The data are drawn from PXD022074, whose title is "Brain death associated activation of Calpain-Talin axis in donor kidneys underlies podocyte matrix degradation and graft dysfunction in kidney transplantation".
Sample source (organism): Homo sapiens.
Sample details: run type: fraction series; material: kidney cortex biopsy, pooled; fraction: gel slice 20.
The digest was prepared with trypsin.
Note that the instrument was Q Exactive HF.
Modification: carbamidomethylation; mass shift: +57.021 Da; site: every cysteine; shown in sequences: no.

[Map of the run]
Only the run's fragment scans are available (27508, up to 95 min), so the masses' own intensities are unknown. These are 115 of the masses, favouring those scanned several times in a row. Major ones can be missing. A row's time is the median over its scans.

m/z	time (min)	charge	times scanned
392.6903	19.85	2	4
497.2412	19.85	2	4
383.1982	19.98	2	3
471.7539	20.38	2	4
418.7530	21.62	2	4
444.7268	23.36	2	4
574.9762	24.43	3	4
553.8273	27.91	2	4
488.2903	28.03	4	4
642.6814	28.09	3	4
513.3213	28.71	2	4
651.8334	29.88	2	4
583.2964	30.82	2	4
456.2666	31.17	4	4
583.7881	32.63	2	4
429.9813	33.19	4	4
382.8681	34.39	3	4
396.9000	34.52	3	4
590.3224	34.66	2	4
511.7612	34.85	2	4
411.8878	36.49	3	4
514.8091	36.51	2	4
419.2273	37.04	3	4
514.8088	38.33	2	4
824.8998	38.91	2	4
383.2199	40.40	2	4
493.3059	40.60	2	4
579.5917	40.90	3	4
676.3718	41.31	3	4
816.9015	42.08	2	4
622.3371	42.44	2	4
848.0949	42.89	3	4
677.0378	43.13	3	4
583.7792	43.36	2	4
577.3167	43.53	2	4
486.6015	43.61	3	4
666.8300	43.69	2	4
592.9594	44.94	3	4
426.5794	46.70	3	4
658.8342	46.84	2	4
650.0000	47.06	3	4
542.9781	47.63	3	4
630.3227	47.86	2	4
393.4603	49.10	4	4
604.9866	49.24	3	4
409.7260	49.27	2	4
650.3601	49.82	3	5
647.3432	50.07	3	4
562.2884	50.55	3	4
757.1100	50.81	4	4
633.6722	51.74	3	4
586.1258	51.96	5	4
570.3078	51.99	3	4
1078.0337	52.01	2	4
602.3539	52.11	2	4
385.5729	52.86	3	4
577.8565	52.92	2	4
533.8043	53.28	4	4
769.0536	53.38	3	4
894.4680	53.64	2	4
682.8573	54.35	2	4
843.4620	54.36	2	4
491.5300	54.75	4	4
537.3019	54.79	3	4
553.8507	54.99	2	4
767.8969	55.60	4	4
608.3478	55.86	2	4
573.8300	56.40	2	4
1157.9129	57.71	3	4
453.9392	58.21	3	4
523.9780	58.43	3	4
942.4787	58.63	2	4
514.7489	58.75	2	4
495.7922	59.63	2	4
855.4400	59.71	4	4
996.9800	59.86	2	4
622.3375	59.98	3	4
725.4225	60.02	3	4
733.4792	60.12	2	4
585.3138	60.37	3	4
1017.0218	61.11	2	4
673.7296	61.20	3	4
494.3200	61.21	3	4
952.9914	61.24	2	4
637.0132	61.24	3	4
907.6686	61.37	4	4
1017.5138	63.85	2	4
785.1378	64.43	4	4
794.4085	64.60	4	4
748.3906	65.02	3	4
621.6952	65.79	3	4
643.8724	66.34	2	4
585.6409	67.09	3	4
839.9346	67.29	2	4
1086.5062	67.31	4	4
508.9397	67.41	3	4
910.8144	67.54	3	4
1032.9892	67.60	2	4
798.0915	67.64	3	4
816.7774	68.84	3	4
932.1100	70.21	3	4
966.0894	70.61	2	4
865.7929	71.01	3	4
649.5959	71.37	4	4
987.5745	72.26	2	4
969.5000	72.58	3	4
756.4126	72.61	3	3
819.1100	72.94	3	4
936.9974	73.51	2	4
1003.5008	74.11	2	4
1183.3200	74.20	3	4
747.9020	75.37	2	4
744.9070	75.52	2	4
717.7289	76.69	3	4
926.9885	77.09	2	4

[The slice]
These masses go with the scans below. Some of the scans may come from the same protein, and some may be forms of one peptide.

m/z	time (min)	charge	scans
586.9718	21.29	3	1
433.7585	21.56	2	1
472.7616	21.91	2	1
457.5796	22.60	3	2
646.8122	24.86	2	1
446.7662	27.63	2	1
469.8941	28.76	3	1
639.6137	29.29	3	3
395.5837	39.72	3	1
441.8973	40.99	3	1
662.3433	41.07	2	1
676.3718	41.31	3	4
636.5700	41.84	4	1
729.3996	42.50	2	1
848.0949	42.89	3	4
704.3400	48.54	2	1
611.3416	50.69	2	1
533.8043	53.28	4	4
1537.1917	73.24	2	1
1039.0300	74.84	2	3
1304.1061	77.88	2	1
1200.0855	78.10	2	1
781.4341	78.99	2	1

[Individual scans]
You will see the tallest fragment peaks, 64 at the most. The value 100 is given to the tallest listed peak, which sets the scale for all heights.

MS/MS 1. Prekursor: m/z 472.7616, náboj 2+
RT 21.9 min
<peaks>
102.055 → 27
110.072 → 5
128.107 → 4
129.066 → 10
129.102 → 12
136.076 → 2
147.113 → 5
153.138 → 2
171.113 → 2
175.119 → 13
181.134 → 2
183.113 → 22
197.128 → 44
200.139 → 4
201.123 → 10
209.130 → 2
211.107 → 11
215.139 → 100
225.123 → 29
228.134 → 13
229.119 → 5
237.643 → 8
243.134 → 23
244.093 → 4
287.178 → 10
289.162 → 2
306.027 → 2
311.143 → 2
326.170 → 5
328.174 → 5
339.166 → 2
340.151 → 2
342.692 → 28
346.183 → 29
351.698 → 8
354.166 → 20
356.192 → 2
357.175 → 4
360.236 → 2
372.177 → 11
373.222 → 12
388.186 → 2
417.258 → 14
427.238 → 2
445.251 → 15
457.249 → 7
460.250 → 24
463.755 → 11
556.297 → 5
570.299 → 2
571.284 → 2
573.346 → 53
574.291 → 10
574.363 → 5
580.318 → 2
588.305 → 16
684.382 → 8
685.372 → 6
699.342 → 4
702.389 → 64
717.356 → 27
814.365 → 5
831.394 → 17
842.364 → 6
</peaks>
Likeliest peptide: EIEVGGGRK
Assignment confidence: high, 99%
Matched peaks:
ion	m/z
y1	147.11
y3	360.24
y4	417.26
y4++	209.13
y5++	237.64
y6	573.35
y6++	287.18
y7	702.39
y7++	351.70
b2	243.13
b3	372.18
y1-H2O	129.10
y5-NH3	457.25
y7-H2O	684.38
y7-H2O++	342.69
b2-H2O	225.12
b3-H2O	354.17
a1	102.06
a2	215.14
p-H2O++	463.76
internal EV-CO	201.12
internal EV-H2O	211.11
internal EV	229.12
internal GGGR	328.17
Probable second peptide in the scan: LNEQSPTR [z=2] - y1 175.12, b2 228.13, b3 357.18, y3 373.22, y4 460.25, y6 717.36, y7 831.39

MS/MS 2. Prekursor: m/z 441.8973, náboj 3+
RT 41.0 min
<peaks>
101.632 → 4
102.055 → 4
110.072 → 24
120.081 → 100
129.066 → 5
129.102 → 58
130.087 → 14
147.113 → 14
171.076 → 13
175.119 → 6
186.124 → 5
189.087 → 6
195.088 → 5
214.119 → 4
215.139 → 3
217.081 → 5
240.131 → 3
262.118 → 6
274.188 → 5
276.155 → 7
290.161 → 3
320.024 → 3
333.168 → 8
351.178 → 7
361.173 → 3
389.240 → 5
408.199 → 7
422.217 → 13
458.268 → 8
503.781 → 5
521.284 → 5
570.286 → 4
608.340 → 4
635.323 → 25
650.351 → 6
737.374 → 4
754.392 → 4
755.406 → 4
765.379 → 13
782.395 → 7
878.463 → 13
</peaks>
Likeliest peptide: TDTKLDFNLEK
Assignment confidence: high, 99%
Matched peaks:
ion	m/z
y1	147.11
y2	276.16
y3	389.24
y5	650.35
y6	765.38
y7	878.46
y8++	503.78
b2	217.08
y1-H2O	129.10
y1-NH3	130.09
a2	189.09
internal FN	262.12
Imm-E	102.06
Imm-F	120.08

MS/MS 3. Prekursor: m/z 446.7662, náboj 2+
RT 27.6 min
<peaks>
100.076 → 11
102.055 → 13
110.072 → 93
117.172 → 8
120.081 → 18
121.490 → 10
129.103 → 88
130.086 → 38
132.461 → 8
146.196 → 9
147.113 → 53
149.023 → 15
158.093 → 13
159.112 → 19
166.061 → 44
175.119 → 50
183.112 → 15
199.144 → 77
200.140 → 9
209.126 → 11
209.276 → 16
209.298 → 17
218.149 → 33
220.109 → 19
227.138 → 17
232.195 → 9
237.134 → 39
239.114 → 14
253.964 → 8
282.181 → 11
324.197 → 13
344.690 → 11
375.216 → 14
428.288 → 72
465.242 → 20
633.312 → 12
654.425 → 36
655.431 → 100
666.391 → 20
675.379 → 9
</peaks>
Likeliest peptide: (+26.02)-VTTHPLAK
Assignment confidence: fairly high, 85%
Matched peaks:
ion	m/z
y1	147.11
y2	218.15
y4	428.29
y6	666.39
b2	227.14
b4	465.24
b6	675.38
y1-H2O	129.10
y1-NH3	130.09
y2-H2O	200.14
y7-H2O++	375.22
b2-H2O	209.13
a2	199.14
internal TH	239.11
internal PLA	282.18
Imm-H	110.07

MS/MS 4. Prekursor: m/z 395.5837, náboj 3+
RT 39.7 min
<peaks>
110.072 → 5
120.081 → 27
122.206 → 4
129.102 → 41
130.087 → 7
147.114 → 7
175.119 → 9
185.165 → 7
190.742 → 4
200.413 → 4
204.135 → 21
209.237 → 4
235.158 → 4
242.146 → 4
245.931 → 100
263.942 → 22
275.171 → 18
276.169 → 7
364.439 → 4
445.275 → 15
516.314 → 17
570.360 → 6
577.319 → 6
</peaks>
Likeliest peptide: AGIKVTVAGLAGK
Assignment confidence: high, 99%
Matched peaks:
ion	m/z
y1	147.11
y2	204.14
y3	275.17
y5	445.28
y6	516.31
b3	242.15
b5++	235.16
b6	570.36
y1-H2O	129.10
y1-NH3	130.09

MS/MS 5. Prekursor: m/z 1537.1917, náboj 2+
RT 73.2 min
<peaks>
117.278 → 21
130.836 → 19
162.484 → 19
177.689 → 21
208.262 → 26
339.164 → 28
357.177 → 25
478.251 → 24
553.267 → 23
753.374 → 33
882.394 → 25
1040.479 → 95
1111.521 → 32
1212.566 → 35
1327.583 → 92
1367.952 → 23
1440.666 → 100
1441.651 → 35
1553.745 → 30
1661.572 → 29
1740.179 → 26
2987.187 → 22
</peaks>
Likeliest peptide: QVEVDCQQCMLEILDTAGTEQFTAMR
Assignment confidence: fairly high, 90%
Matched peaks:
ion	m/z
y4	478.25
y6	753.37
y9	1040.48
y10	1111.52
y11	1212.57
y12	1327.58
y13	1440.67
y14	1553.75
b3	357.18
b3-H2O	339.16
b5-H2O	553.27

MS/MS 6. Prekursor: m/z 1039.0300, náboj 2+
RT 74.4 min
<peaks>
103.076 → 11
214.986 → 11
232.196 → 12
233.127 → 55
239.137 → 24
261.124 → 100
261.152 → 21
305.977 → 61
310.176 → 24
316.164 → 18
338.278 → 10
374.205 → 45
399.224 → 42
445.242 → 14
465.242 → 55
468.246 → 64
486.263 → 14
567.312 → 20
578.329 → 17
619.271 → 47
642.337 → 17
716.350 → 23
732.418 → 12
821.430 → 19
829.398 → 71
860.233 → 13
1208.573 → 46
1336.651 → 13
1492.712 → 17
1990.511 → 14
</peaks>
Likeliest peptide: (+42.01)-LTAASVGVQGSGWGWLGFNK
Assignment confidence: fairly high, 90%
Matched peaks:
ion	m/z
y2	261.15
y4	465.24
y5	578.33
y7	821.43
y11	1208.57
y12	1336.65
y14	1492.71
b4	399.22
b5	486.26
b7	642.34
b2-H2O	239.14
b3-H2O	310.18
b5-H2O	468.25
b6-H2O	567.31

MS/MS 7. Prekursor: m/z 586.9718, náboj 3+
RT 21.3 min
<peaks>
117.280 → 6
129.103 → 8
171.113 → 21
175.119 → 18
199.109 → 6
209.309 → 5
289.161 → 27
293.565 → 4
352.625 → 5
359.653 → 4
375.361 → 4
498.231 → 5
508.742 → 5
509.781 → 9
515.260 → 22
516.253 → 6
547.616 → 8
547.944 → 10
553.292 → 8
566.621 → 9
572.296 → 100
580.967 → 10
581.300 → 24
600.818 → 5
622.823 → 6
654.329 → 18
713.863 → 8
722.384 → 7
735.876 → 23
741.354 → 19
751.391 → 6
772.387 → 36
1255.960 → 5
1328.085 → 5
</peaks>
Likeliest peptide: TPPRPQGQRPEPENR
Assignment confidence: fairly high, 90%
Matched peaks:
ion	m/z
y1	175.12
y2	289.16
y4	515.26
y6	741.35
y11++	654.33
y14+++	553.29
b2	199.11
b9++	509.78
b11++	622.82
b13++	735.88
y4-NH3	498.23
y13-NH3++	772.39
a2	171.11
p-H2O+++	580.97
p-NH3+++	581.30

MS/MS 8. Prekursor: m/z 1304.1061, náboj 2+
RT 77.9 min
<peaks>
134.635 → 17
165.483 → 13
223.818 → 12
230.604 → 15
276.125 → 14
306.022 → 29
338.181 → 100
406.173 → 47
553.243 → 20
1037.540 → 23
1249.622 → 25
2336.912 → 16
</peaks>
Likeliest peptide: NYQFFIGENMNPDGMVALLDYR
Assignment confidence: low, 60%
Matched peaks:
ion	m/z
y2	338.18
y9	1037.54
y11	1249.62
b3	406.17
b4	553.24

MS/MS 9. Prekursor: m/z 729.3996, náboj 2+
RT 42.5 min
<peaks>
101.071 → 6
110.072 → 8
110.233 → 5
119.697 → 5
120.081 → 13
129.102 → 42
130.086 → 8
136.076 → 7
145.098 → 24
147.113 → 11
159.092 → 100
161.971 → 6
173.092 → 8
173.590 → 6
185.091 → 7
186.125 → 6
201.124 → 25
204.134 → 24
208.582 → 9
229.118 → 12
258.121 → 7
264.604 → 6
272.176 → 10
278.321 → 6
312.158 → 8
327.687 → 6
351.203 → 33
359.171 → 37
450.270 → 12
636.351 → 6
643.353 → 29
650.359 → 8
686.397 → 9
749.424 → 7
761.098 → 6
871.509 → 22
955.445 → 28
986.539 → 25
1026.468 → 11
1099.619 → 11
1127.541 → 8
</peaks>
Likeliest peptide: TAWLDGKHVVFGK
Assignment confidence: high, 99%
Matched peaks:
ion	m/z
y1	147.11
y2	204.13
y3	351.20
y4	450.27
y6	686.40
y8	871.51
y9	986.54
y10	1099.62
y11++	643.35
b2	173.09
b3	359.17
y1-H2O	129.10
y1-NH3	130.09
y2-H2O	186.13
a2	145.10
internal LD-CO	201.12
internal LD	229.12
internal AW	258.12
Imm-H	110.07
Imm-F	120.08
Imm-W	159.09

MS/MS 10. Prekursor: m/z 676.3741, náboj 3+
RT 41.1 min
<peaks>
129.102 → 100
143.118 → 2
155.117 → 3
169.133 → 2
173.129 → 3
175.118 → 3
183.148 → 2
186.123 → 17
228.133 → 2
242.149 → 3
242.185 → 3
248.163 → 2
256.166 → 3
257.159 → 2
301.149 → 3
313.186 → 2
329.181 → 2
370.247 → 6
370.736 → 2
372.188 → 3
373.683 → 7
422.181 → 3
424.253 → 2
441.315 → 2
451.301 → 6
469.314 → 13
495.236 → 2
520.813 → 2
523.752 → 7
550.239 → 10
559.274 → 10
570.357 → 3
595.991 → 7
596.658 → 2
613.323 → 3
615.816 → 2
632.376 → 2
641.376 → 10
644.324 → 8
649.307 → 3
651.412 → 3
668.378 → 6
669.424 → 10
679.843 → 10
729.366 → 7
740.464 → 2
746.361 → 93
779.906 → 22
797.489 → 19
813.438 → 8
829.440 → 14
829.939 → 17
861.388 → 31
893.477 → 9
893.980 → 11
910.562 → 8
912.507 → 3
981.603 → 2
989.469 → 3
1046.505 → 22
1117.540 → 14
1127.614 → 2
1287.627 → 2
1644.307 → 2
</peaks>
Relative to scan 4, this peptide measures about 842.37 Da heavier. The peaks in common include that scan's b3 and b6. Shifted by that mass: that scan's y1 to 989.47 (y8 here), y2 to 1046.51 (y9 here), y3 to 1117.54 (y10 here), y5 to 1287.63 (y12 here).
Likeliest peptide: AGIKVTVAGLAGKDPVQCSR
Assignment confidence: high, 99%
Matched peaks:
ion	m/z
y1	175.12
y3	422.18
y4	550.24
y5	649.31
y6	746.36
y6++	373.68
y7	861.39
y8	989.47
y8++	495.24
y9	1046.51
y9++	523.75
y10	1117.54
y10++	559.27
y11++	615.82
y12	1287.63
y12++	644.32
y13++	679.84
y14++	729.37
y15++	779.91
y16++	829.44
y17++	893.48
y17+++	595.99
b3	242.15
b4	370.25
b5	469.31
b6	570.36
b7	669.42
b8	740.46
b8++	370.74
b9	797.49
b10	910.56
b11	981.60
b14++	641.38
b5-H2O	451.30
b7-H2O	651.41
b14-H2O++	632.38
a5	441.32
internal GK	186.12
internal VQ	228.13
internal IK	242.19
internal AGK	257.16
internal GKD	301.15
internal AGLA	313.19
internal TVAG	329.18
internal AGKD	372.19
y16++ M+1	829.94
y17++ M+1	893.98

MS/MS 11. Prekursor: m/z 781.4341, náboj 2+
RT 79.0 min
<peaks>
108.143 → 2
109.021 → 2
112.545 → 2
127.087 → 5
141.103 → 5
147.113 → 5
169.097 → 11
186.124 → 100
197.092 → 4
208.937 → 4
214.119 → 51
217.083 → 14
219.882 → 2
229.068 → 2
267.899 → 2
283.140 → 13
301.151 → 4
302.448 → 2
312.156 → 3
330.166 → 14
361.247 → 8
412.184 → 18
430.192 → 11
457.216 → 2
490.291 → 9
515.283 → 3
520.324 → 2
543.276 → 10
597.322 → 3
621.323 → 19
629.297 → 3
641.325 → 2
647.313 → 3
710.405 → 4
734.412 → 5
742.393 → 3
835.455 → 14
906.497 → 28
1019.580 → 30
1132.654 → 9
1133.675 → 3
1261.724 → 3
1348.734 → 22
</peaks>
Likeliest peptide: NVSEIIATIMETLK
Assignment confidence: fairly high, 90%
Matched peaks:
ion	m/z
y1	147.11
y3	361.25
y4	490.29
y5	621.32
y6	734.41
y7	835.46
y8	906.50
y9	1019.58
y10	1132.65
y11	1261.72
y12	1348.73
b2	214.12
b3	301.15
b4	430.19
b5	543.28
b2-NH3	197.09
b3-H2O	283.14
b4-H2O	412.18
a2	186.12
a5	515.28
internal SE	217.08
internal SEI-H2O	312.16
internal SEI	330.17

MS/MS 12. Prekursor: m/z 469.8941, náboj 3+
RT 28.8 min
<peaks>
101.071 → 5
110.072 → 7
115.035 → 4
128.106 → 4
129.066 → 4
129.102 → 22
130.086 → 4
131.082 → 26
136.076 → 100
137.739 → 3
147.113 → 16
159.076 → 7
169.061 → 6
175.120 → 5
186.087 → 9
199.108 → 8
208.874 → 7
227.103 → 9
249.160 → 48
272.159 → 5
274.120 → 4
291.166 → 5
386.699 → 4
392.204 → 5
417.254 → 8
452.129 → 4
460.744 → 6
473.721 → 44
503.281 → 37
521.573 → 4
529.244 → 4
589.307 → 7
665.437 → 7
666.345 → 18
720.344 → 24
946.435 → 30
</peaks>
Likeliest peptide: YLGQPEMGDKNR
Assignment confidence: fairly high, 90%
Matched peaks:
ion	m/z
y1	175.12
y3	417.25
y5	589.31
y6	720.34
y8	946.44
y8++	473.72
y9-NH3++	529.24
a2	249.16
internal GQ	186.09
internal PE-CO	199.11
internal PE	227.10
Imm-Q	101.07
Imm-Y	136.08

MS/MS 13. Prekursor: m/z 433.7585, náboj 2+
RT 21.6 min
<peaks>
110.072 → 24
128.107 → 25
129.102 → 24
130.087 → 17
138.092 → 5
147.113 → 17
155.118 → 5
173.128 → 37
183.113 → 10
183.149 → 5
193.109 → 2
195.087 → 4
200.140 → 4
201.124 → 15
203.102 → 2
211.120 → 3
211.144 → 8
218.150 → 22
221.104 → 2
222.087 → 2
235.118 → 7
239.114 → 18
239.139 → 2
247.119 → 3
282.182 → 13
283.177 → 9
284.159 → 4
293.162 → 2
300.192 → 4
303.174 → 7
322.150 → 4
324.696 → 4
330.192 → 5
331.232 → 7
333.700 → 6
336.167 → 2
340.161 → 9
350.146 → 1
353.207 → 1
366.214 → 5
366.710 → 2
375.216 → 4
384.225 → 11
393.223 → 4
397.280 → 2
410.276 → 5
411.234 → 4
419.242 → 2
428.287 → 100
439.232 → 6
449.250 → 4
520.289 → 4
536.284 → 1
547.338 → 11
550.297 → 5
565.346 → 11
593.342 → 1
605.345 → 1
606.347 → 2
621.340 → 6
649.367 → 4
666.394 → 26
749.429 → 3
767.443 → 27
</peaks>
Compared with scan 3, the neutral mass is about 26.02 Da lighter. Shared peaks include scan 3's y1, y2, y4 and y6. Moved by the same mass: scan 3's b2 to 201.12, b4 to 439.23, b6 to 649.37.
Likeliest peptide: VTTHPLAK
Assignment confidence: high, 99%
Matched peaks:
ion	m/z
y1	147.11
y2	218.15
y3	331.23
y4	428.29
y5	565.35
y5++	283.18
y6	666.39
y6++	333.70
y7	767.44
y7++	384.23
b2	201.12
b4	439.23
b5	536.28
b6	649.37
y1-H2O	129.10
y1-NH3	130.09
y2-H2O	200.14
y4-H2O	410.28
y6-H2O++	324.70
y7-H2O	749.43
y7-H2O++	375.22
b2-H2O	183.11
b3-H2O	284.16
a2	173.13
a4	411.23
internal PL-CO	183.15
internal TT	203.10
internal TH-CO	211.12
internal PL	211.14
internal TH-H2O	221.10
internal HP	235.12
internal TH	239.11
internal PLA	282.18
internal TTH-H2O	322.15
internal THP	336.17
internal TTH	340.16
internal HPLA	419.24
internal THPL	449.25
Imm-H	110.07

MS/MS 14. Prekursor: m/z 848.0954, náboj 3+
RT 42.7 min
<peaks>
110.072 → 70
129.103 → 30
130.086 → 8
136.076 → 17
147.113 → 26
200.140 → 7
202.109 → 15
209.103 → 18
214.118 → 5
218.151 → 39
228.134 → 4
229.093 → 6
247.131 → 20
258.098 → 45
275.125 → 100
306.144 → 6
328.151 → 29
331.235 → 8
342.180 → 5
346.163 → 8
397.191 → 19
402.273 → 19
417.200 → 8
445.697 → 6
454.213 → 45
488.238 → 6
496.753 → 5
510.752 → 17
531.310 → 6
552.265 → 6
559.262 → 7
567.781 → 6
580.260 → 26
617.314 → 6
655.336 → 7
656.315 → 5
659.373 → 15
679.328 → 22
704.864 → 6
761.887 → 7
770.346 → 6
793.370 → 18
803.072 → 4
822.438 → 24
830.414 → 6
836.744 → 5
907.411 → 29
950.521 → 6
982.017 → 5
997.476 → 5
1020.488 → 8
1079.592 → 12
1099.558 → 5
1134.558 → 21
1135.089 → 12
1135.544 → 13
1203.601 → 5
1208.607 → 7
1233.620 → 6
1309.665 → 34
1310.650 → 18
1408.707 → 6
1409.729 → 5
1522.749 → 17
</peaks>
Likeliest peptide: HHAAYVNNLNVTEEKYQEALAK
Assignment confidence: high, 99%
Matched peaks:
ion	m/z
y1	147.11
y2	218.15
y3	331.24
y4	402.27
y5	531.31
y6	659.37
y7	822.44
y8	950.52
y9	1079.59
y10	1208.61
y11	1309.67
y11++	655.34
y12	1408.71
y12++	704.86
y13	1522.75
y13++	761.89
y17++	982.02
b2	275.13
b3	346.16
b4	417.20
b4++	209.10
b5	580.26
b6	679.33
b7	793.37
b7++	397.19
b8	907.41
b8++	454.21
b9	1020.49
b9++	510.75
b10	1134.56
b10++	567.78
b11	1233.62
b11++	617.31
y1-H2O	129.10
y1-NH3	130.09
y2-H2O	200.14
b3-H2O	328.15
b8-NH3++	445.70
b10-NH3++	559.26
b17-H2O++	997.48
a2	247.13
a5	552.27
internal VN	214.12
internal NL	228.13
internal NN	229.09
internal AAY	306.14
internal NNL	342.18
internal TEEK	488.24
Imm-H	110.07
Imm-Y	136.08

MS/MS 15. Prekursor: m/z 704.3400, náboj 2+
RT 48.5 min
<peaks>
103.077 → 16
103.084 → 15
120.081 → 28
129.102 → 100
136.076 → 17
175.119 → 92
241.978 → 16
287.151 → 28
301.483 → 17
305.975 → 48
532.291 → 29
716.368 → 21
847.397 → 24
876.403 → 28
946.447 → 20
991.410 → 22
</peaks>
Likeliest peptide: YLGQPEMGDKNR
Assignment confidence: fairly high, 90%
Matched peaks:
ion	m/z
y1	175.12
y4	532.29
y8	946.45
b8	876.40
b9	991.41
Imm-Y	136.08

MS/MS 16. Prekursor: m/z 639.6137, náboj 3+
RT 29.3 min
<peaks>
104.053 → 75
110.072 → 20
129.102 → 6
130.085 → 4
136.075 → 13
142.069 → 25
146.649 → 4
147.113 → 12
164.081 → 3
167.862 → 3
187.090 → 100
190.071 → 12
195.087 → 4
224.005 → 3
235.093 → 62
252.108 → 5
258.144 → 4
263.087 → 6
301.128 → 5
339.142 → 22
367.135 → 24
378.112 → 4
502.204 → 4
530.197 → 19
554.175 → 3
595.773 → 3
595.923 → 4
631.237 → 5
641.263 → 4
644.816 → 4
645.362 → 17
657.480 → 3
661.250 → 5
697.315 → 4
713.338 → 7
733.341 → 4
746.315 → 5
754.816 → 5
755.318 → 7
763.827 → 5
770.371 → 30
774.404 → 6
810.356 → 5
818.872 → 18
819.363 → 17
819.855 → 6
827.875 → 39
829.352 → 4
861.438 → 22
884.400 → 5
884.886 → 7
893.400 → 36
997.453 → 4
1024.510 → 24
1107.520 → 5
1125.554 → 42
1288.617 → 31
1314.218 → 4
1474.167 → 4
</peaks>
Likeliest peptide: MMN(+0.98)GGHYTYSENRVEK
Assignment confidence: high, 99%
Matched peaks:
ion	m/z
y1	147.11
y5	645.36
y6	774.40
y7	861.44
y8	1024.51
y9	1125.55
y10	1288.62
y10++	644.82
y11++	713.34
y13++	770.37
y14++	827.88
y15++	893.40
b2	263.09
b3	378.11
y1-H2O	129.10
y1-NH3	130.09
y2-H2O	258.14
y12-NH3++	733.34
y14-H2O++	818.87
y14-NH3++	819.36
y15-H2O++	884.40
y15-NH3++	884.89
a2	235.09
internal GH	195.09
internal GGH	252.11
internal HY	301.13
internal N(+0.98)GGH	367.14
Imm-M	104.05
Imm-H	110.07
Imm-Y	136.08

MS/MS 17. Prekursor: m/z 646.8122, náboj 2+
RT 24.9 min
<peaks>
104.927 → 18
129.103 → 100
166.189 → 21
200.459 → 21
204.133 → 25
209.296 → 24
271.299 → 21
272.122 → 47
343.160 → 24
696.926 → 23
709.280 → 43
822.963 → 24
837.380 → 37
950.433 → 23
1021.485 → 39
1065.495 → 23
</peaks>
Likeliest peptide: DGVALKCEESGK
Assignment confidence: fairly high, 90%
Matched peaks:
ion	m/z
y2	204.13
y6	709.28
y7	837.38
y9	1021.49
b3	272.12
b4	343.16
y1-H2O	129.10

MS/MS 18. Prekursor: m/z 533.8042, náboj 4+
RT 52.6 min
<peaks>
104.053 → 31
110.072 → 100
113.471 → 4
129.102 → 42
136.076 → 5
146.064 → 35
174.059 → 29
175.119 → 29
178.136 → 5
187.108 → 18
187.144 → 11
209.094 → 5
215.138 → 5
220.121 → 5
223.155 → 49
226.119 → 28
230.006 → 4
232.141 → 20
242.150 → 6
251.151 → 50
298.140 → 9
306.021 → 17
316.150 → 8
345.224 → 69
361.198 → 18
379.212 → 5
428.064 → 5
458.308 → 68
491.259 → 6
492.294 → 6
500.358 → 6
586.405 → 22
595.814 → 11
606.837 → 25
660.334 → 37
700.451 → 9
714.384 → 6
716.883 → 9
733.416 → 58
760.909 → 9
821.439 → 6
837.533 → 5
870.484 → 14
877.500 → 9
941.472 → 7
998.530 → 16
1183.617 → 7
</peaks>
Likeliest peptide: HLQLAIRNDEELNKLLGR
Assignment confidence: high, 99%
Matched peaks:
ion	m/z
y1	175.12
y2	232.14
y3	345.22
y4	458.31
y5	586.41
y6	700.45
y15++	877.50
b2	251.15
b3	379.21
b4	492.29
b10++	595.81
b11++	660.33
b12++	716.88
b3-H2O	361.20
a2	223.16
internal LQ	242.15
Imm-H	110.07

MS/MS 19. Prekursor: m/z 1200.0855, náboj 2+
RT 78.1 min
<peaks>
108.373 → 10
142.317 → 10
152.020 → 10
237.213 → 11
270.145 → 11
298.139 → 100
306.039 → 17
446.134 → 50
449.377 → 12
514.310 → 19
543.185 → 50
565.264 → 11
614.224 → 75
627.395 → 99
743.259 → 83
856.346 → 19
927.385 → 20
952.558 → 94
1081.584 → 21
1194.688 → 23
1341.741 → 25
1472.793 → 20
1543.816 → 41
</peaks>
Likeliest peptide: CTSN(-17.03)PAEIAMFLEPLDLPNKR
Assignment confidence: medium, 70%
Matched peaks:
ion	m/z
y4	514.31
y5	627.40
y8	952.56
y9	1081.58
y10	1194.69
y11	1341.74
y12	1472.79
y13	1543.82
b4	446.13
b5	543.19
b6	614.22
b7	743.26
b8	856.35
b9	927.39
internal PAE	298.14

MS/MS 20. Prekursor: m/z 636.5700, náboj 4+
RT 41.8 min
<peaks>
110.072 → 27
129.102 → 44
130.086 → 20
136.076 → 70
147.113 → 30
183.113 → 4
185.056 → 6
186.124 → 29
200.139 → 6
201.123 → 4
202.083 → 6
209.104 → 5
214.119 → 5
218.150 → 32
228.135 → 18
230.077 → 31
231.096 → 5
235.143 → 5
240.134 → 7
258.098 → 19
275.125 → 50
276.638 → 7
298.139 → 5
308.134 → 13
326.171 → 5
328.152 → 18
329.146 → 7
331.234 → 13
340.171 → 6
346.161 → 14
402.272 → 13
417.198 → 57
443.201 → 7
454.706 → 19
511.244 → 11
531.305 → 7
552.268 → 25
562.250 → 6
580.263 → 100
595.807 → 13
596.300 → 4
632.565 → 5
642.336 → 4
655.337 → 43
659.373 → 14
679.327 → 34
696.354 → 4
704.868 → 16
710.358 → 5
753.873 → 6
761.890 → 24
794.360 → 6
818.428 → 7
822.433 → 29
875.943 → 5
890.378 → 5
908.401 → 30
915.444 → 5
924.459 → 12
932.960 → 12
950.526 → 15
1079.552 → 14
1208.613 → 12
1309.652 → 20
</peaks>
Compared with scan 14, the neutral mass is about 0.99 Da heavier. The peaks in common include that scan's y6, y7, y8, y10, y11, y11++, y12++ and y13++. Shifted by that mass, divided by the ion's charge: scan 14's b8 to 908.40, b8++ to 454.71, b9++ to 511.24.
Likeliest peptide: HHAAYVNN(+0.98)LNVTEEKYQEALAK
Assignment confidence: low, 60%
Close rivals: HHAAYVN(+0.98)NLNVTEEKYQEALAK (low, 40%)
Matched peaks (top candidate):
ion	m/z
y1	147.11
y2	218.15
y3	331.23
y4	402.27
y5	531.31
y6	659.37
y7	822.43
y8	950.53
y9	1079.55
y10	1208.61
y11	1309.65
y11++	655.34
y12++	704.87
y13++	761.89
y14++	818.43
y15++	875.94
y16++	932.96
b2	275.13
b3	346.16
b4	417.20
b4++	209.10
b5	580.26
b6	679.33
b6++	340.17
b8	908.40
b8++	454.71
b9++	511.24
y1-H2O	129.10
y1-NH3	130.09
y2-H2O	200.14
y2-NH3	201.12
y6-NH3	642.34
y10-H2O++	595.81
y10-NH3++	596.30
y12-NH3++	696.35
y16-NH3++	924.46
b3-H2O	328.15
b5-H2O	562.25
b8-H2O	890.38
a5	552.27
internal VN-CO	186.12
internal NN(+0.98)-CO	202.08
internal VN	214.12
internal LN	228.14
internal NN(+0.98)	230.08
internal TE	231.10
internal VNN(+0.98)	329.15
internal HAAY	443.20
Imm-H	110.07
Imm-Y	136.08

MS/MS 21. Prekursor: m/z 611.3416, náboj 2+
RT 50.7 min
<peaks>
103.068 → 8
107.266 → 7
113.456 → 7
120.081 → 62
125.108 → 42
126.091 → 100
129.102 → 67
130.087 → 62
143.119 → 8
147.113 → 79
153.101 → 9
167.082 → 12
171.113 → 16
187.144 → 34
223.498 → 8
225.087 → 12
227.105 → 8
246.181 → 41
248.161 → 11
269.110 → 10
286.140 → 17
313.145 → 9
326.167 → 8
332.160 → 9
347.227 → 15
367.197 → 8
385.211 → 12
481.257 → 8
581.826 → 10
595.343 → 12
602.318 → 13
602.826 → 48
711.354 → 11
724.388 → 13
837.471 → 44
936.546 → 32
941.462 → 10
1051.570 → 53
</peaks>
Likeliest peptide: (+42.01)-KDVLETFTVK
Assignment confidence: fairly high, 90%
Matched peaks:
ion	m/z
y1	147.11
y2	246.18
y3	347.23
y5	595.34
y6	724.39
y7	837.47
y8	936.55
y9	1051.57
b1	171.11
b2	286.14
b3	385.21
y1-H2O	129.10
y1-NH3	130.09
b2-NH3	269.11
b3-H2O	367.20
b6-NH3	711.35
a1	143.12
p-NH3++	602.83
Imm-F	120.08

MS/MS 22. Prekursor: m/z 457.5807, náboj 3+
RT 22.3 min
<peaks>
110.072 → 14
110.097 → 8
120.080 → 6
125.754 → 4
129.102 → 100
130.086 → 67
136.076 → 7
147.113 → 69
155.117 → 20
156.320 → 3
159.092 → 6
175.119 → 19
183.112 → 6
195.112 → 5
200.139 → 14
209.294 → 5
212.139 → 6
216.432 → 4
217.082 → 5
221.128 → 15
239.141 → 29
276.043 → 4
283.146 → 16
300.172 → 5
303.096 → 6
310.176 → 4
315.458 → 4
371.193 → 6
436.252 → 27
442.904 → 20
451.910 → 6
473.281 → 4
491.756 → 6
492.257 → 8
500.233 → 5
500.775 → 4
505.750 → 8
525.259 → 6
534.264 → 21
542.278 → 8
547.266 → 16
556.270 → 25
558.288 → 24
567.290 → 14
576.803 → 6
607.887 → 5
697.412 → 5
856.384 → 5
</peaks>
Likeliest peptide: (+26.02)-TKDEPQRETLK
Assignment confidence: fairly high, 85%
Matched peaks:
ion	m/z
y1	147.11
y7++	436.25
y8++	500.78
y9++	558.29
b3	371.19
b4	500.23
b8++	505.75
b9++	556.27
y1-H2O	129.10
y1-NH3	130.09
y8-NH3++	492.26
b2-NH3	239.14
b9-H2O++	547.27
p-NH3+++	451.91

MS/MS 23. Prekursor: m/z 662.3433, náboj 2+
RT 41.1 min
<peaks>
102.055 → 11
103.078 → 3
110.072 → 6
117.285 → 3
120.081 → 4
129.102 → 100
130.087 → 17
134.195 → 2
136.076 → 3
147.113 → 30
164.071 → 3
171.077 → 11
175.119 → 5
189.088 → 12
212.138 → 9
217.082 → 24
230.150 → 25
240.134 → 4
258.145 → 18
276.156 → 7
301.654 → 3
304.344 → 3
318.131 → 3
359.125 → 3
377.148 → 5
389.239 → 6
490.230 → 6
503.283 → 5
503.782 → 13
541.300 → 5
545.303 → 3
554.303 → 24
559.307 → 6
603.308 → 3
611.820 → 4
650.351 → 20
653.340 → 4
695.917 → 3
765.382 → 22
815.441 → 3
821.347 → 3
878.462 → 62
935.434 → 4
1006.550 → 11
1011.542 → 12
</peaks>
The same neutral mass as scan 2, in a different charge state and at about the same time. The peaks in common include scan 2's b2, y1, y2, y3, y5, y6, y7 and y8++.
Likeliest peptide: TDTKLDFNLEK
Assignment confidence: high, 99%
Matched peaks:
ion	m/z
y1	147.11
y2	276.16
y3	389.24
y4	503.28
y5	650.35
y6	765.38
y7	878.46
y8	1006.55
y8++	503.78
y9++	554.30
y10++	611.82
b2	217.08
b3	318.13
b5	559.31
b8	935.43
y1-H2O	129.10
y1-NH3	130.09
y2-H2O	258.15
y9-H2O++	545.30
y10-NH3++	603.31
b5-H2O	541.30
a2	189.09
p-H2O++	653.34
internal TK-H2O	212.14
internal TK	230.15
internal DFN	377.15
internal LDFN	490.23
Imm-E	102.06
Imm-F	120.08

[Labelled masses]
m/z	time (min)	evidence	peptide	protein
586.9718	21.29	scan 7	TPPRPQGQRPEPENR	RNF185
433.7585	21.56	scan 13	VTTHPLAK	PARK7
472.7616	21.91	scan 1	EIEVGGGRK	RPS7
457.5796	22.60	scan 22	(+26.02)-TKDEPQRETLK	CD9
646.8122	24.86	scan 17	DGVALKCEESGK	IDNK
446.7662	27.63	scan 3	(+26.02)-VTTHPLAK	PARK7
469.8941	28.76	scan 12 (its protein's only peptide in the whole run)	YLGQPEMGDKNR	MED18 (rests on one peptide)
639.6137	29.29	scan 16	MMN(+0.98)GGHYTYSENRVEK	PARK7
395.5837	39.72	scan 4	AGIKVTVAGLAGK	PARK7
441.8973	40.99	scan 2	TDTKLDFNLEK	MCUR1
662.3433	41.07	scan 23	TDTKLDFNLEK	MCUR1
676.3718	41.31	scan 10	AGIKVTVAGLAGKDPVQCSR	PARK7
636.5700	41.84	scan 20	HHAAYVNN(+0.98)LNVTEEKYQEALAK (site uncertain)	SOD2
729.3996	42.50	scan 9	TAWLDGKHVVFGK	PPIB
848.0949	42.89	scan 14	HHAAYVNNLNVTEEKYQEALAK	SOD2
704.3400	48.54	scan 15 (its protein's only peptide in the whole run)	YLGQPEMGDKNR	MED18 (rests on one peptide)
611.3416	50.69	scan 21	(+42.01)-KDVLETFTVK	CD9
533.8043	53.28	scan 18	HLQLAIRNDEELNKLLGR	H2AC4 (or a close relative)
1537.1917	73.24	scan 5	QVEVDCQQCMLEILDTAGTEQFTAMR	RAP1A
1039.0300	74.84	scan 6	(+42.01)-LTAASVGVQGSGWGWLGFNK	SOD2
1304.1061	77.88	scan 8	NYQFFIGENMNPDGMVALLDYR (uncertain)	TPT1, if the peptide is right
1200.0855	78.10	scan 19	CTSN(-17.03)PAEIAMFLEPLDLPNKR (uncertain)	SENP8, if the peptide is right
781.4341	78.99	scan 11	NVSEIIATIMETLK	IDNK

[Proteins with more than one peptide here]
- Scans 3, 4, 10, 13 and 16: 4 peptides of Parkinson disease protein 7 (PARK7, Q99497). These scans cover residues 29-48, 123-130 and 133-148 of its 189 residues.
- Scans 6, 14 and 20: 2 peptides of Superoxide dismutase [Mn], mitochondrial (SOD2, P04179). These scans cover residues 54-75 and 135-154 of its 222 residues.
- Scans 11 and 17: 2 peptides of Probable gluconokinase (IDNK, Q5T6J7). These scans cover residues 99-110 and 172-185 of its 187 residues.
- Scans 21 and 22: 2 peptides of CD9 antigen (CD9, P21926). These scans cover residues 134-144 and 170-179 of its 228 residues.